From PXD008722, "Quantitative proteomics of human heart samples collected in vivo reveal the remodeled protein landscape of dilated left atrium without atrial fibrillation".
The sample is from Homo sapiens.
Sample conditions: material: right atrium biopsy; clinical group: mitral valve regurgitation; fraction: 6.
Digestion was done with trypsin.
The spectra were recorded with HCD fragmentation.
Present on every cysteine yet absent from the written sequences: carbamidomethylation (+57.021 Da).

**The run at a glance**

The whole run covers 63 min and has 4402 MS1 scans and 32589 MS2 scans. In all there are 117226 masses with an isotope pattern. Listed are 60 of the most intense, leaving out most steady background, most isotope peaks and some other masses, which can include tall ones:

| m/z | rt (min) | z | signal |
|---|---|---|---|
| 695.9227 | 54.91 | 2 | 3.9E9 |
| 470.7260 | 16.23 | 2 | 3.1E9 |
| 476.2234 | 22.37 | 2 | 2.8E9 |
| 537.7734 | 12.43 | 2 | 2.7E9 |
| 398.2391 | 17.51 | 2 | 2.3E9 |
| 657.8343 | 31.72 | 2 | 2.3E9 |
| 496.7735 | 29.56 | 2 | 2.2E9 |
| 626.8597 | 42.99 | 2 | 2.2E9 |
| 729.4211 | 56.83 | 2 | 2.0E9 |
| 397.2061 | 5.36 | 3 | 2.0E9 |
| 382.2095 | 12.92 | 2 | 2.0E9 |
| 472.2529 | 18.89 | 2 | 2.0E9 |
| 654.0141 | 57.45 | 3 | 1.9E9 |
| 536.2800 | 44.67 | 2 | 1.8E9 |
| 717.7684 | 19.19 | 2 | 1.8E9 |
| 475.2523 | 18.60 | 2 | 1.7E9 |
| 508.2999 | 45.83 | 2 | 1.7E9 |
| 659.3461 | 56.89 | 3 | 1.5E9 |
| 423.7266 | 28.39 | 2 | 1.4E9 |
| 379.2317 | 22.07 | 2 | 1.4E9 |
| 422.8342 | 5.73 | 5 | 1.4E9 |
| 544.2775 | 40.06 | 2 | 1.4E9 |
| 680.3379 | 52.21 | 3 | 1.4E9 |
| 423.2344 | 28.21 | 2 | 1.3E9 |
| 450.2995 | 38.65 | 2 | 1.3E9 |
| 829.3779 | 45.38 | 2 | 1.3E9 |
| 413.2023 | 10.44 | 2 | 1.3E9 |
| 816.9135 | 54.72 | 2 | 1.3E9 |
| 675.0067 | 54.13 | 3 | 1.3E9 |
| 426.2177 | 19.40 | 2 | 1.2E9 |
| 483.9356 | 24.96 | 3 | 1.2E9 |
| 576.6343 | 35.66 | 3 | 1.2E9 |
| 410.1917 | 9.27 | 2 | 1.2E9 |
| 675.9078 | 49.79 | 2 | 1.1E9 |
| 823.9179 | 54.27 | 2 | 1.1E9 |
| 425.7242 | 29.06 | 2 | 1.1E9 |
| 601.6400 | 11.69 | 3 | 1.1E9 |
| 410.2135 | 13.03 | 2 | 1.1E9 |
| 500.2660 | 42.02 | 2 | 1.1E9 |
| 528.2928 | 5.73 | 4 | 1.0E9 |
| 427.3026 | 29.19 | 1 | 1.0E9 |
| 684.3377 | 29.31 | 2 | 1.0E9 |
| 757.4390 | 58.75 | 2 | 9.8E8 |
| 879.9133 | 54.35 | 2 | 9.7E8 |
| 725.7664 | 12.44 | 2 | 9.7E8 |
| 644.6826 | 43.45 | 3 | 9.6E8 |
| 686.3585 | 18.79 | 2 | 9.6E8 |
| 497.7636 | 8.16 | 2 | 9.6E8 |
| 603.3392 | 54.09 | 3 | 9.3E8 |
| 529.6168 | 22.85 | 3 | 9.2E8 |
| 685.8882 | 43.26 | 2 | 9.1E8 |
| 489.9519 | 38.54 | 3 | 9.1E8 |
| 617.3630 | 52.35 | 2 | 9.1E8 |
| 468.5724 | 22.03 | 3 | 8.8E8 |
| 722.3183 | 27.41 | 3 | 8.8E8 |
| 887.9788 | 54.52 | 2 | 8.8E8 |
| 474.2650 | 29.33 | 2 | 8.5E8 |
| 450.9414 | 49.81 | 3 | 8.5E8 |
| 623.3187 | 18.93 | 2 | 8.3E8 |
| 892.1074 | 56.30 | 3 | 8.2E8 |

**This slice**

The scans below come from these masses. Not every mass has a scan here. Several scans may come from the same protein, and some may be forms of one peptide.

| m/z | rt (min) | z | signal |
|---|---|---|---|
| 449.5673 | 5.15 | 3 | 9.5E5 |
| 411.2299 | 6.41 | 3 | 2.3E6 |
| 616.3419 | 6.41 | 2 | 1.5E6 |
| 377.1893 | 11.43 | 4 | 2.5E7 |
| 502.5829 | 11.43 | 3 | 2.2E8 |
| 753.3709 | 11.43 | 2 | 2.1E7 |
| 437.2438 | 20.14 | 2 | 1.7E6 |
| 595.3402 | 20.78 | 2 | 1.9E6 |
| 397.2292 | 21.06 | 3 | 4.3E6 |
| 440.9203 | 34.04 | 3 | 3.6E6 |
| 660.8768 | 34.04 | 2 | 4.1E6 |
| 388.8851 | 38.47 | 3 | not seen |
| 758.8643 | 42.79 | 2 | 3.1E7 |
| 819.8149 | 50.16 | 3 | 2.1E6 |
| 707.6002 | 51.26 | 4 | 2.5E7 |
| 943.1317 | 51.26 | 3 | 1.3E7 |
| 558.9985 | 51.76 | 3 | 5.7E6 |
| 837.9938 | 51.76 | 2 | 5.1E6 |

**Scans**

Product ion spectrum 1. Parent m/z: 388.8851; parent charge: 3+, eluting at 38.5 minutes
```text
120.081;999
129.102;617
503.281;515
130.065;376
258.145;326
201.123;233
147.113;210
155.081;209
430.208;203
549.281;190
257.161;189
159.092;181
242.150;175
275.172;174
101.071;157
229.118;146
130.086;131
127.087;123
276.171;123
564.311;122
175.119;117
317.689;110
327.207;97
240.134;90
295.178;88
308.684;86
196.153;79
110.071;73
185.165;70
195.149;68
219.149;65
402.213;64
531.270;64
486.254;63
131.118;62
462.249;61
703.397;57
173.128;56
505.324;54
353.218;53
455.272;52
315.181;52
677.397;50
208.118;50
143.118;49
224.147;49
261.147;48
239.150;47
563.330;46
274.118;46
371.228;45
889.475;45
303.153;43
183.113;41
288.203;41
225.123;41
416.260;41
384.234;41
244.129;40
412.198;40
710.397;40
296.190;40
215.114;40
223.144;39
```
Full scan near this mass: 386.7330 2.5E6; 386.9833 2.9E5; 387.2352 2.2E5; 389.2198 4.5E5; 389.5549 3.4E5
Fragment assignments: 101.071 immonium Q, 120.081 immonium F, 129.102 y1-H2O, 130.086 y1-NH3, 147.113 y1, 159.092 immonium W, 173.128 internal-SI-CO, 183.113 internal-SI-H2O, 201.123 internal-SI, 229.118 internal-ID, 242.150 internal-LQ, 257.161 y2-H2O, 258.145 y2-NH3, 274.118 internal-WS, 275.172 y2, 276.171 b2, 308.684 y5(2+), 315.181 internal-KW, 371.228 y3-NH3, 402.213 internal-KWS, 462.249 b3, 486.254 y4-NH3, 503.281 y4, 531.270 b4-H2O, 549.281 b4, 703.397 y6, 889.475 y7
Sequence: FKWSIDLQK [near certain]
Protein: [Pyruvate dehydrogenase [acetyl-transferring]]-phosphatase 1, mitochondrial (PDP1, Q9P0J1)

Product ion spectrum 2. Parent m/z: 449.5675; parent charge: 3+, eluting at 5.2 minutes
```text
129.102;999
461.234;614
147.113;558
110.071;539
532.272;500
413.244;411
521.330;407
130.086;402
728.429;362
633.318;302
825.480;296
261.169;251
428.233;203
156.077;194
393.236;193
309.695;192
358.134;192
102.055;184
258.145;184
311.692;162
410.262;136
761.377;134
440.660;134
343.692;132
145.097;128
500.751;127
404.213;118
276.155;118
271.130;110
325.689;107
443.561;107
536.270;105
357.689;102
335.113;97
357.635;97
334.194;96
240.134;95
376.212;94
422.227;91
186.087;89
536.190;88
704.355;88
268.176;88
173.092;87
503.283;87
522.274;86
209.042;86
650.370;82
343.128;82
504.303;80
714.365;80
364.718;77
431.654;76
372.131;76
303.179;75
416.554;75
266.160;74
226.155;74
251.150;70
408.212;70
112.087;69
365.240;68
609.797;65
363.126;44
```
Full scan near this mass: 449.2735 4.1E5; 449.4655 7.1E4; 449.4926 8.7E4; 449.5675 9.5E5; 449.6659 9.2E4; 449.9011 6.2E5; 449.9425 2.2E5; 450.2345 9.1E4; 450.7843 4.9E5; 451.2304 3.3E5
Fragment assignments: 102.055 immonium E, 112.087 immonium R-NH3, 129.102 y1-H2O, 130.086 y1-NH3, 147.113 y1, 186.087 internal-AGG, 258.145 y2-H2O, 268.176 b2-NH3, 276.155 y2, 357.689 b7(2+), 404.213 y4, 408.212 b8(2+), 428.233 precursor-CH4SO(3+), 443.561 precursor-H2O(3+), 461.234 y5, 500.751 b11(2+), 532.272 y6, 536.270 b12(2+), 609.797 y13(2+), 633.318 y7, 650.370 b7-CH4SO, 704.355 y8, 714.365 b7, 761.377 y9
Sequence: KRM(ox)GPGATAGGAEK [near certain]
Protein: Ras-related protein Rab-1A (RAB1A, P62820)

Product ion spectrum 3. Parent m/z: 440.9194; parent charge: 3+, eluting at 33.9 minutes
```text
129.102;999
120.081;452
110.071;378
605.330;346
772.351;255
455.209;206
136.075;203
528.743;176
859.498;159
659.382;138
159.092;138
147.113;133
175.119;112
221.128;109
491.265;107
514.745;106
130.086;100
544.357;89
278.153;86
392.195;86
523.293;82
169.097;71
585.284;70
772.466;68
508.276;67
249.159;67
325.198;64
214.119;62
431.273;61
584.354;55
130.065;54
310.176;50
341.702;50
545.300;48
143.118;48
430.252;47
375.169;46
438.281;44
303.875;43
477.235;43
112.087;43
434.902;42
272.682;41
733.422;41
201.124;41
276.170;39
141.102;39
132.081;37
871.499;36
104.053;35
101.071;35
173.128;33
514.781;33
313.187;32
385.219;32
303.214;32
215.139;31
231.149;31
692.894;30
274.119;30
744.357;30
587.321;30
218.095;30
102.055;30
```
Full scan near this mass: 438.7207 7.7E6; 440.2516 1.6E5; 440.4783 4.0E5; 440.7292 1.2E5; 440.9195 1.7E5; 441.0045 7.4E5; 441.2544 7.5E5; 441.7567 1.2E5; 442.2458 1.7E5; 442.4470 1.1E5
Relative to scan 1, this peptide measures about 156.10 Da heavier. The peaks in common include scan 1's b2. Moved by the same mass: scan 1's y1 to 303.214 (y2 here), y2 to 431.273 (y3 here), y4 to 659.382 (y5 here), y6 to 859.498 (y7 here).
Fragment assignments: 101.071 immonium Q, 112.087 immonium R-NH3, 120.081 immonium F, 159.092 immonium W, 175.119 y1, 272.682 y4(2+), 276.170 b2, 303.214 y2, 430.252 y7(2+), 431.273 y3, 514.781 y8-NH3(2+), 523.293 y8(2+), 544.357 y4, 659.382 y5, 772.466 y6, 859.498 y7
Sequence: FKWSIDLQKR [near certain]
Protein: [Pyruvate dehydrogenase [acetyl-transferring]]-phosphatase 1, mitochondrial (PDP1, Q9P0J1)

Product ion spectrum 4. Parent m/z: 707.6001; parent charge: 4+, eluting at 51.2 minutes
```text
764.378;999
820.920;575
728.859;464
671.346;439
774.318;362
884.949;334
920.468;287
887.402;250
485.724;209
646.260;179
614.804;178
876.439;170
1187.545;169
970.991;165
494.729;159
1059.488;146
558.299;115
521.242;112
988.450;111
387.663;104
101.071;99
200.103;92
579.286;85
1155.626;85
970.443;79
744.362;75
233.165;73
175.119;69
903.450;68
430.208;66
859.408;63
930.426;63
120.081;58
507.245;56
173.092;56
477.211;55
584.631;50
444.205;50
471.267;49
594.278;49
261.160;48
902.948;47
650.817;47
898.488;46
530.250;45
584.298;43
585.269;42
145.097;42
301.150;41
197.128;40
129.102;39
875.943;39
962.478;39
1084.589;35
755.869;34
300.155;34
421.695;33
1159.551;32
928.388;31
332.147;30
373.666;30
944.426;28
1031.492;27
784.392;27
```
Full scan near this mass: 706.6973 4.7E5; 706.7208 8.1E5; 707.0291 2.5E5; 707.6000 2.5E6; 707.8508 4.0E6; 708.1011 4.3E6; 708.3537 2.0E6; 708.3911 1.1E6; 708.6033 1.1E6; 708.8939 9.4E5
Fragment assignments: 101.071 immonium Q, 145.097 internal-TA-CO, 173.092 internal-TA, 175.119 y1, 200.103 internal-AQ, 300.155 internal-LAD, 301.150 internal-TAQ, 387.663 b6(2+), 444.205 b7(2+), 471.267 y4, 485.724 b8-H2O(2+), 494.729 b8(2+), 521.242 b9-H2O(2+), 530.250 b9(2+), 558.299 y5, 579.286 y11(2+), 585.269 b10-H2O(2+), 594.278 b10(2+), 614.804 y12(2+), 646.260 b5, 650.817 b11(2+), 671.346 y13(2+), 728.859 y14(2+), 744.362 y7, 755.869 y15-NH3(2+), 764.378 y15(2+), 774.318 b6, 820.920 y16(2+), 859.408 a7, 875.943 y17-H2O(2+), 876.439 y17-NH3(2+), 884.949 y17(2+), 887.402 b7, 920.468 y18(2+), 930.426 y9, 962.478 y19-NH3(2+), 970.443 b8-H2O, 970.991 y19(2+), 988.450 b8, 1031.492 a9, 1059.488 b9, 1159.551 a10, 1187.545 b10
Sequence: CDRVDQLTAQLADLAARGEGESPQAR [near certain]
Protein: Vinculin (VCL, P18206)

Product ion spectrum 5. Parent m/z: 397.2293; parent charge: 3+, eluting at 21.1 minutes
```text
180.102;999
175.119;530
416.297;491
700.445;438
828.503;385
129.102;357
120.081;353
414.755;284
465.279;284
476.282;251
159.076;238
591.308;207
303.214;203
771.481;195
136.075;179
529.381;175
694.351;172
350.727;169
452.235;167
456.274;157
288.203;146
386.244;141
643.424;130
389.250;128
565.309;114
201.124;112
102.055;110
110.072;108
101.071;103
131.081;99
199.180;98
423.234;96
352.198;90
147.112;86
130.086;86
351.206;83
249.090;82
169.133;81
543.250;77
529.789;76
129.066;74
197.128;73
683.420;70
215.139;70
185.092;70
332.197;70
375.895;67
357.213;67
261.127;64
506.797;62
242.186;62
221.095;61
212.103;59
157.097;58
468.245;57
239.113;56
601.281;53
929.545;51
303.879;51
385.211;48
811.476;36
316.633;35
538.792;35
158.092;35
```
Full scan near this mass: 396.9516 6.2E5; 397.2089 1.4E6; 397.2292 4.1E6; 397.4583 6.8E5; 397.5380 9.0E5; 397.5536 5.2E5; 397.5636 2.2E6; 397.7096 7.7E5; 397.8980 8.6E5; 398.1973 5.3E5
Fragment assignments: 101.071 internal-GA-CO, 129.066 internal-GA, 131.081 internal-TG-CO, 158.092 y1-NH3, 159.076 internal-TG, 175.119 y1, 197.128 b2-CH4SO, 221.095 internal-M(ox)T-CO, 242.186 internal-LK, 249.090 internal-M(ox)T, 261.127 b2, 303.214 y2, 350.727 y6(2+), 375.895 precursor-CH4SO(3+), 386.244 y7(2+), 414.755 y8(2+), 416.297 y3, 456.274 y9-H2O(2+), 465.279 y9(2+), 506.797 y10-CH4SO(2+), 529.381 y4, 529.789 y10-H2O(2+), 538.792 y10(2+), 643.424 y5, 683.420 y6-NH3, 700.445 y6, 771.481 y7, 811.476 y8-NH3, 828.503 y8, 929.545 y9
Sequence: LM(ox)TGAGNILKR [near certain]
Protein: Sodium/calcium exchanger 1 (SLC8A1, P32418)

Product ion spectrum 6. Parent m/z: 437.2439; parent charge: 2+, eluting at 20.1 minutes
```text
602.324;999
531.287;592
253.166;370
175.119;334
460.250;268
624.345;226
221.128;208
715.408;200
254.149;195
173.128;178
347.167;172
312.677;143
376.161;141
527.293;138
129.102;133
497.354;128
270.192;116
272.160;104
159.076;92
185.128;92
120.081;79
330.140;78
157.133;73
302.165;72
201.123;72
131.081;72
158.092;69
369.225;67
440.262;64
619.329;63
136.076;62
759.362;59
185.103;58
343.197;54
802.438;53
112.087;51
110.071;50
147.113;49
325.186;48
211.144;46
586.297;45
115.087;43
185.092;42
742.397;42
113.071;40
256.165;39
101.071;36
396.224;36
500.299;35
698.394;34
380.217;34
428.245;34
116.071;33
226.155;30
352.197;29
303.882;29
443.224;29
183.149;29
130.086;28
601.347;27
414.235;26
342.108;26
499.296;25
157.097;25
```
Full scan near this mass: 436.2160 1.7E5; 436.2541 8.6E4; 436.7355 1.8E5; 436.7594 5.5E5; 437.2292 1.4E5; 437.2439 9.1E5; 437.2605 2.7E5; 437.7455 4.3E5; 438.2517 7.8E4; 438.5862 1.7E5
Fragment assignments: none made
Sequence: no peptide assigned

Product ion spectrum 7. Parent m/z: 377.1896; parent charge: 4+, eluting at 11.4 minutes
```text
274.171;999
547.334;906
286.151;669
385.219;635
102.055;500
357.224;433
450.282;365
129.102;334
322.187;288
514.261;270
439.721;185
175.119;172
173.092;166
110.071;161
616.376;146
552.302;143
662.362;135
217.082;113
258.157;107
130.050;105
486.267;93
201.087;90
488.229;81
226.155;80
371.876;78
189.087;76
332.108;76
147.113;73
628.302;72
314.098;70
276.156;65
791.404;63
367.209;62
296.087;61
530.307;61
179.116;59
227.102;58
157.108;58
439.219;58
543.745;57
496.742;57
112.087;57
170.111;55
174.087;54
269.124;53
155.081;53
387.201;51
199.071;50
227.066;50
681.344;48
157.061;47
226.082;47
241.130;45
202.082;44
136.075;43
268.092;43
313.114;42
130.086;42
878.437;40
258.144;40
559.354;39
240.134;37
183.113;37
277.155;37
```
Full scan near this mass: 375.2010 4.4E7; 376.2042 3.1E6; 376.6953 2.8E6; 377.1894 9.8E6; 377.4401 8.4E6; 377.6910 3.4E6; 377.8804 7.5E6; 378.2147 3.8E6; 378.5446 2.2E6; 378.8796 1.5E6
Fragment assignments: 102.055 immonium E, 112.087 immonium R-NH3, 157.108 y1-H2O, 174.087 internal-NS-CO, 175.119 y1, 189.087 internal-SE-CO, 199.071 internal-SE-H2O, 202.082 internal-NS, 217.082 internal-SE, 226.155 internal-PK, 258.157 a2, 269.124 b2-NH3, 274.171 y4(2+), 286.151 b2, 314.098 internal-SED-H2O, 322.187 y2, 332.108 internal-SED, 357.224 a3, 367.209 b3-H2O, 385.219 b3, 387.201 y6-H2O(2+), 439.721 y7(2+), 450.282 y3, 486.267 a4, 488.229 y8-NH3(2+), 496.742 y8(2+), 514.261 b4, 530.307 y4-NH3, 547.334 y4, 628.302 b5, 662.362 y5, 791.404 y6, 878.437 y7
Sequence: REVENSEDPKFR [near certain]
Protein: Vinculin (VCL, P18206)

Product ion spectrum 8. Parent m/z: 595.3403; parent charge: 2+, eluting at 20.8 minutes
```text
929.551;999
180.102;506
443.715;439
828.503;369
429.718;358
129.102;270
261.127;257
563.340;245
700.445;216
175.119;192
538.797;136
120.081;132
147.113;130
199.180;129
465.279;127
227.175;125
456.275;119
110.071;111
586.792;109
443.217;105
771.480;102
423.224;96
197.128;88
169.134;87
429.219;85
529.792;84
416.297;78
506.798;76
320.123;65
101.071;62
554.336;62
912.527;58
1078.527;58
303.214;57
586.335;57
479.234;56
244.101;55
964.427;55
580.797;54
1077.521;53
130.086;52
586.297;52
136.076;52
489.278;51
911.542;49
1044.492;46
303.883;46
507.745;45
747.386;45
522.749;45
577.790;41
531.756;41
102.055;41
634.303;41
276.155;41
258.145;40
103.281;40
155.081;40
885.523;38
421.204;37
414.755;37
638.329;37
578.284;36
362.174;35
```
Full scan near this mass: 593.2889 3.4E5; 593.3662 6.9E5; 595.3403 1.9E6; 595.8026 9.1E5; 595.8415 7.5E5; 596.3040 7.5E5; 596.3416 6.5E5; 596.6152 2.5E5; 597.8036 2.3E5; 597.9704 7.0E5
The same neutral mass as scan 5, in a different charge state and at about the same time. Shared peaks include that scan's y3, y6, y7, y8, y8(2+), y9, y9(2+) and y10(2+).
Fragment assignments: 175.119 y1, 197.128 b2-CH4SO, 261.127 b2, 303.214 y2, 362.174 b3, 414.755 y8(2+), 416.297 y3, 456.275 y9-H2O(2+), 465.279 y9(2+), 506.798 y10-CH4SO(2+), 529.792 y10-H2O(2+), 538.797 y10(2+), 563.340 precursor-CH4SO(2+), 586.335 precursor-H2O(2+), 700.445 y6, 771.480 y7, 828.503 y8, 911.542 y9-H2O, 912.527 y9-NH3, 929.551 y9
Sequence: LM(ox)TGAGNILKR [near certain]
Protein: Sodium/calcium exchanger 1 (SLC8A1, P32418)

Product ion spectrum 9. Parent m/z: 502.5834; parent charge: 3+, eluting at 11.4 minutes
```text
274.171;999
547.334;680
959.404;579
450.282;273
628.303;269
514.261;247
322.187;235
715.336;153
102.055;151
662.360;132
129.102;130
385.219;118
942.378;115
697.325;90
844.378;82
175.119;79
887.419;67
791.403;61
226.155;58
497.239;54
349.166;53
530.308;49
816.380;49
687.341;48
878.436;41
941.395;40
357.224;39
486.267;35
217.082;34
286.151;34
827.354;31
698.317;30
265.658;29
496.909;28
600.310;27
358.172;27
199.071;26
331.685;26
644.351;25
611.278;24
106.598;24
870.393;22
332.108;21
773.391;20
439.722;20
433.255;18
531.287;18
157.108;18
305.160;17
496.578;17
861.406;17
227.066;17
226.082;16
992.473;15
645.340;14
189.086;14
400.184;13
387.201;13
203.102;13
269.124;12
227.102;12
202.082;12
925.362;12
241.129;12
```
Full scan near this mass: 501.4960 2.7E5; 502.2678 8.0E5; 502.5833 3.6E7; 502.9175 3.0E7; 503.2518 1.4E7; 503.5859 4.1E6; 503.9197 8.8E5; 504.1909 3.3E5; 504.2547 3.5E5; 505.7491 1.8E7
Same neutral mass as scan 7, at another charge and at about the same time. Shared peaks include that scan's y2, y3, y4, y4(2+), y5, y6, y7 and y7(2+).
Fragment assignments: 102.055 immonium E, 157.108 y1-H2O, 175.119 y1, 189.086 internal-SE-CO, 199.071 internal-SE-H2O, 202.082 internal-NS, 217.082 internal-SE, 226.155 internal-PK, 265.658 y4-NH3(2+), 269.124 b2-NH3, 274.171 y4(2+), 286.151 b2, 305.160 y2-NH3, 322.187 y2, 331.685 y5(2+), 332.108 internal-SED, 349.166 b6-H2O(2+), 357.224 a3, 358.172 b6(2+), 385.219 b3, 387.201 y6-H2O(2+), 433.255 y3-NH3, 439.722 y7(2+), 450.282 y3, 486.267 a4, 496.578 precursor-H2O(3+), 496.909 precursor-NH3(3+), 497.239 b4-NH3, 514.261 b4, 530.308 y4-NH3, 547.334 y4, 600.310 a5, 611.278 b5-NH3, 628.303 b5, 644.351 y5-H2O, 645.340 y5-NH3, 662.360 y5, 687.341 a6, 697.325 b6-H2O, 715.336 b6, 773.391 y6-H2O, 791.403 y6, 816.380 a7, 827.354 b7-NH3, 844.378 b7, 861.406 y7-NH3, 878.436 y7, 941.395 b8-H2O, 942.378 b8-NH3, 959.404 b8, 992.473 y8
Sequence: REVENSEDPKFR [near certain]
Protein: Vinculin (VCL, P18206)

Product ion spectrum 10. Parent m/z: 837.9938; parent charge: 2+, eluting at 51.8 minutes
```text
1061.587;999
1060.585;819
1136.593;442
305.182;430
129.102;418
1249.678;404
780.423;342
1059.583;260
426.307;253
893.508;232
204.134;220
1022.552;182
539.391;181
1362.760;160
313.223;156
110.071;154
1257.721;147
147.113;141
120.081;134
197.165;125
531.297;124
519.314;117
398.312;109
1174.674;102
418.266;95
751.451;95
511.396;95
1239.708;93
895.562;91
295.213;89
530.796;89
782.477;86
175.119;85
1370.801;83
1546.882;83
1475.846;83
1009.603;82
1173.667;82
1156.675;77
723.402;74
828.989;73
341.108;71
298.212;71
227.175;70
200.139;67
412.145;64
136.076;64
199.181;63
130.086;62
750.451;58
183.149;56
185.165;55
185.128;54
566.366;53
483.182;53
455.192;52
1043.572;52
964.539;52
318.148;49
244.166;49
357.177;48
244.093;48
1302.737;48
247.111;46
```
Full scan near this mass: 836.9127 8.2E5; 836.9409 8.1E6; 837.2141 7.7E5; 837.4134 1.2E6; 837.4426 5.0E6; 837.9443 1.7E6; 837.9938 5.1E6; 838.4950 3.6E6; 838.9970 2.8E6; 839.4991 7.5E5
Fragment assignments: 120.081 immonium F, 129.102 y1-H2O, 130.086 y1-NH3, 147.113 y1, 185.128 internal-AL, 199.181 internal-LL-CO, 200.139 b2, 204.134 y2, 227.175 internal-LL, 244.093 internal-NE, 295.213 b3-H2O, 298.212 internal-ALL, 305.182 y3, 313.223 b3, 357.177 internal-LNE, 398.312 a4, 418.266 y4, 426.307 b4, 511.396 a5, 519.314 y5, 539.391 b5, 723.402 y7, 780.423 y8, 782.477 b7, 828.989 precursor-H2O(2+), 893.508 y9, 895.562 b8, 1009.603 b10, 1022.552 y10, 1136.593 y11, 1156.675 b11, 1239.708 b12-H2O, 1249.678 y12, 1257.721 b12, 1362.760 y13, 1370.801 b13, 1475.846 y14, 1546.882 y15
Sequence: KALLLNELGGFTITGK [near certain]
Protein: Sodium/calcium exchanger 1 (SLC8A1, P32418)

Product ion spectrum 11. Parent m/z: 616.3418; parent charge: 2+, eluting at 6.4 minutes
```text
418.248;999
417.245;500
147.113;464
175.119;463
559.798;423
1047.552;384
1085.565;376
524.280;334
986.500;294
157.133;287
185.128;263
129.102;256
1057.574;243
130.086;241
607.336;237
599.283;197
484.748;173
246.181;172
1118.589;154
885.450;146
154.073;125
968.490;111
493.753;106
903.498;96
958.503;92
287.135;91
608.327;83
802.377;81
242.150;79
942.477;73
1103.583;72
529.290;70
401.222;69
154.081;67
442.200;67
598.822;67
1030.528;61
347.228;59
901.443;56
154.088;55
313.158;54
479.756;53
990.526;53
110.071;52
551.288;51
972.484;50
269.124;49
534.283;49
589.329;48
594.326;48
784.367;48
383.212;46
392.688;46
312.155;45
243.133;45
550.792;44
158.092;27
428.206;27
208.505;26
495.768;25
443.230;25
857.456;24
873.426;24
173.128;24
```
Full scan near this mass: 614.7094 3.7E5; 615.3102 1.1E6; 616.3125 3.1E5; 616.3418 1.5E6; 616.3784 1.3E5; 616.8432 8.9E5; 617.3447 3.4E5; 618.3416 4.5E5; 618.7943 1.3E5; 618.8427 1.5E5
Fragment assignments: 129.102 y1-H2O, 130.086 y1-NH3, 147.113 y1, 157.133 a2, 185.128 b2, 242.150 b3, 246.181 y2, 269.124 internal-GQT-H2O, 287.135 internal-GQT, 347.228 y3, 443.230 b10(2+), 484.748 b11-H2O(2+), 493.753 b11(2+), 495.768 y10(2+), 524.280 y11(2+), 534.283 b12-H2O(2+), 550.792 y12-H2O(2+), 551.288 y12-NH3(2+), 559.798 y12(2+), 589.329 y6, 607.336 precursor-H2O(2+), 857.456 a10, 885.450 b10, 903.498 y9, 958.503 a11, 968.490 b11-H2O, 986.500 b11, 990.526 y10, 1030.528 y11-NH3, 1047.552 y11, 1057.574 a12, 1085.565 b12, 1118.589 y12
Sequence: LAGSSGR(me)GGQTVK [very likely]
Protein: Plakophilin-2 (PKP2, Q99959)

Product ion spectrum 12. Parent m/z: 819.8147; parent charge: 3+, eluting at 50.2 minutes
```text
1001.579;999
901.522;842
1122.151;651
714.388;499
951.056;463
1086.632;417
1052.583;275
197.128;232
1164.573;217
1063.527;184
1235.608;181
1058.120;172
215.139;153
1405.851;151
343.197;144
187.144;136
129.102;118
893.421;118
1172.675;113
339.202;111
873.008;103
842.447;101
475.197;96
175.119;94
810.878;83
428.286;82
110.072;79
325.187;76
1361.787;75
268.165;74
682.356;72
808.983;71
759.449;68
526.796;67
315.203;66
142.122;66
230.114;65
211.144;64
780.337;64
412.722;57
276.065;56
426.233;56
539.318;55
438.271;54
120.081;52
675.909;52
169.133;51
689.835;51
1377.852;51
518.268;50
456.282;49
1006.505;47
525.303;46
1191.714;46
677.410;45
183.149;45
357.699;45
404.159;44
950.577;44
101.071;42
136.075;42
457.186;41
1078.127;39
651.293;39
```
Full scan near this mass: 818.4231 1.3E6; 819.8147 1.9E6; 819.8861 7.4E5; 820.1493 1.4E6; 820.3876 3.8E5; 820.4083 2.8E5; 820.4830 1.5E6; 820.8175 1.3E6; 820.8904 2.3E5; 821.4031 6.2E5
Fragment assignments: 101.071 immonium Q, 175.119 y1, 183.149 internal-PL-CO, 187.144 a2, 197.128 b2-H2O, 211.144 internal-PL, 215.139 b2, 230.114 internal-TQ, 268.165 b3-H2O, 315.203 a4, 325.187 b4-H2O, 339.202 internal-PLQ, 343.197 b4, 357.699 y6(2+), 412.722 y7-H2O(2+), 426.233 internal-QPVT, 428.286 a5, 438.271 b5-H2O, 456.282 b5, 518.268 y4, 526.796 y9(2+), 539.318 b6-H2O, 714.388 y6, 759.449 y13(2+), 808.983 y14(2+), 842.447 y7, 873.008 y15(2+), 901.522 y16(2+), 951.056 y17(2+), 1001.579 y18(2+), 1052.583 y9, 1058.120 y19(2+), 1078.127 y20-NH3(2+), 1086.632 y20(2+), 1122.151 y21(2+), 1172.675 y22(2+), 1361.787 y12, 1377.852 a14, 1405.851 b14
Sequence: LTAGLTVGQVRPLVPLQPVTQNR [near certain]
Protein: Plakophilin-2 (PKP2, Q99959)

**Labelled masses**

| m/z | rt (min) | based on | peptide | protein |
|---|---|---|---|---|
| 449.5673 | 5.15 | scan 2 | KRM(ox)GPGATAGGAEK | RAB1A |
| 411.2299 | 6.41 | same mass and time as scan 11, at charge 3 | LAGSSGR(me)GGQTVK | PKP2 |
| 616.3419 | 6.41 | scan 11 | LAGSSGR(me)GGQTVK | PKP2 |
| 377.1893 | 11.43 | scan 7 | REVENSEDPKFR | VCL |
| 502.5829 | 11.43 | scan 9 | REVENSEDPKFR | VCL |
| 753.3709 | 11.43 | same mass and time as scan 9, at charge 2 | REVENSEDPKFR | VCL |
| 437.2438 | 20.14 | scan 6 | unlabelled | - |
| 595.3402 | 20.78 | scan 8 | LM(ox)TGAGNILKR | SLC8A1 |
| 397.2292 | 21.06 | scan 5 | LM(ox)TGAGNILKR | SLC8A1 |
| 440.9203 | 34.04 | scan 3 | FKWSIDLQKR | PDP1 |
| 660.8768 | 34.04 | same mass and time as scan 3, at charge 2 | FKWSIDLQKR | PDP1 |
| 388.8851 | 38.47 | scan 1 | FKWSIDLQK | PDP1 |
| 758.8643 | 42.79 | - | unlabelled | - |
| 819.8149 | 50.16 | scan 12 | LTAGLTVGQVRPLVPLQPVTQNR | PKP2 |
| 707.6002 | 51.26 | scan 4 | CDRVDQLTAQLADLAARGEGESPQAR | VCL |
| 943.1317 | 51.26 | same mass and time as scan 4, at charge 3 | CDRVDQLTAQLADLAARGEGESPQAR | VCL |
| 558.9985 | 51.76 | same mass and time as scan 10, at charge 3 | KALLLNELGGFTITGK | SLC8A1 |
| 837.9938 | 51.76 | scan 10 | KALLLNELGGFTITGK | SLC8A1 |

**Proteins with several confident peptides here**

- Scans 1 and 3: 2 peptides of [Pyruvate dehydrogenase [acetyl-transferring]]-phosphatase 1, mitochondrial (PDP1, Q9P0J1). These scans cover residues 358-367 of its 537 residues.
- Scans 4, 7 and 9: 2 peptides of Vinculin (VCL, P18206). These scans cover residues 545-570 and 769-780 of its 1134 residues.
- Scans 5, 8 and 10: 2 peptides of Sodium/calcium exchanger 1 (SLC8A1, P32418). These scans cover residues 371-381 and 638-653 of its 973 residues.
- Scans 11 and 12: 2 peptides of Plakophilin-2 (PKP2, Q99959). These scans cover residues 40-52 and 262-284 of its 881 residues.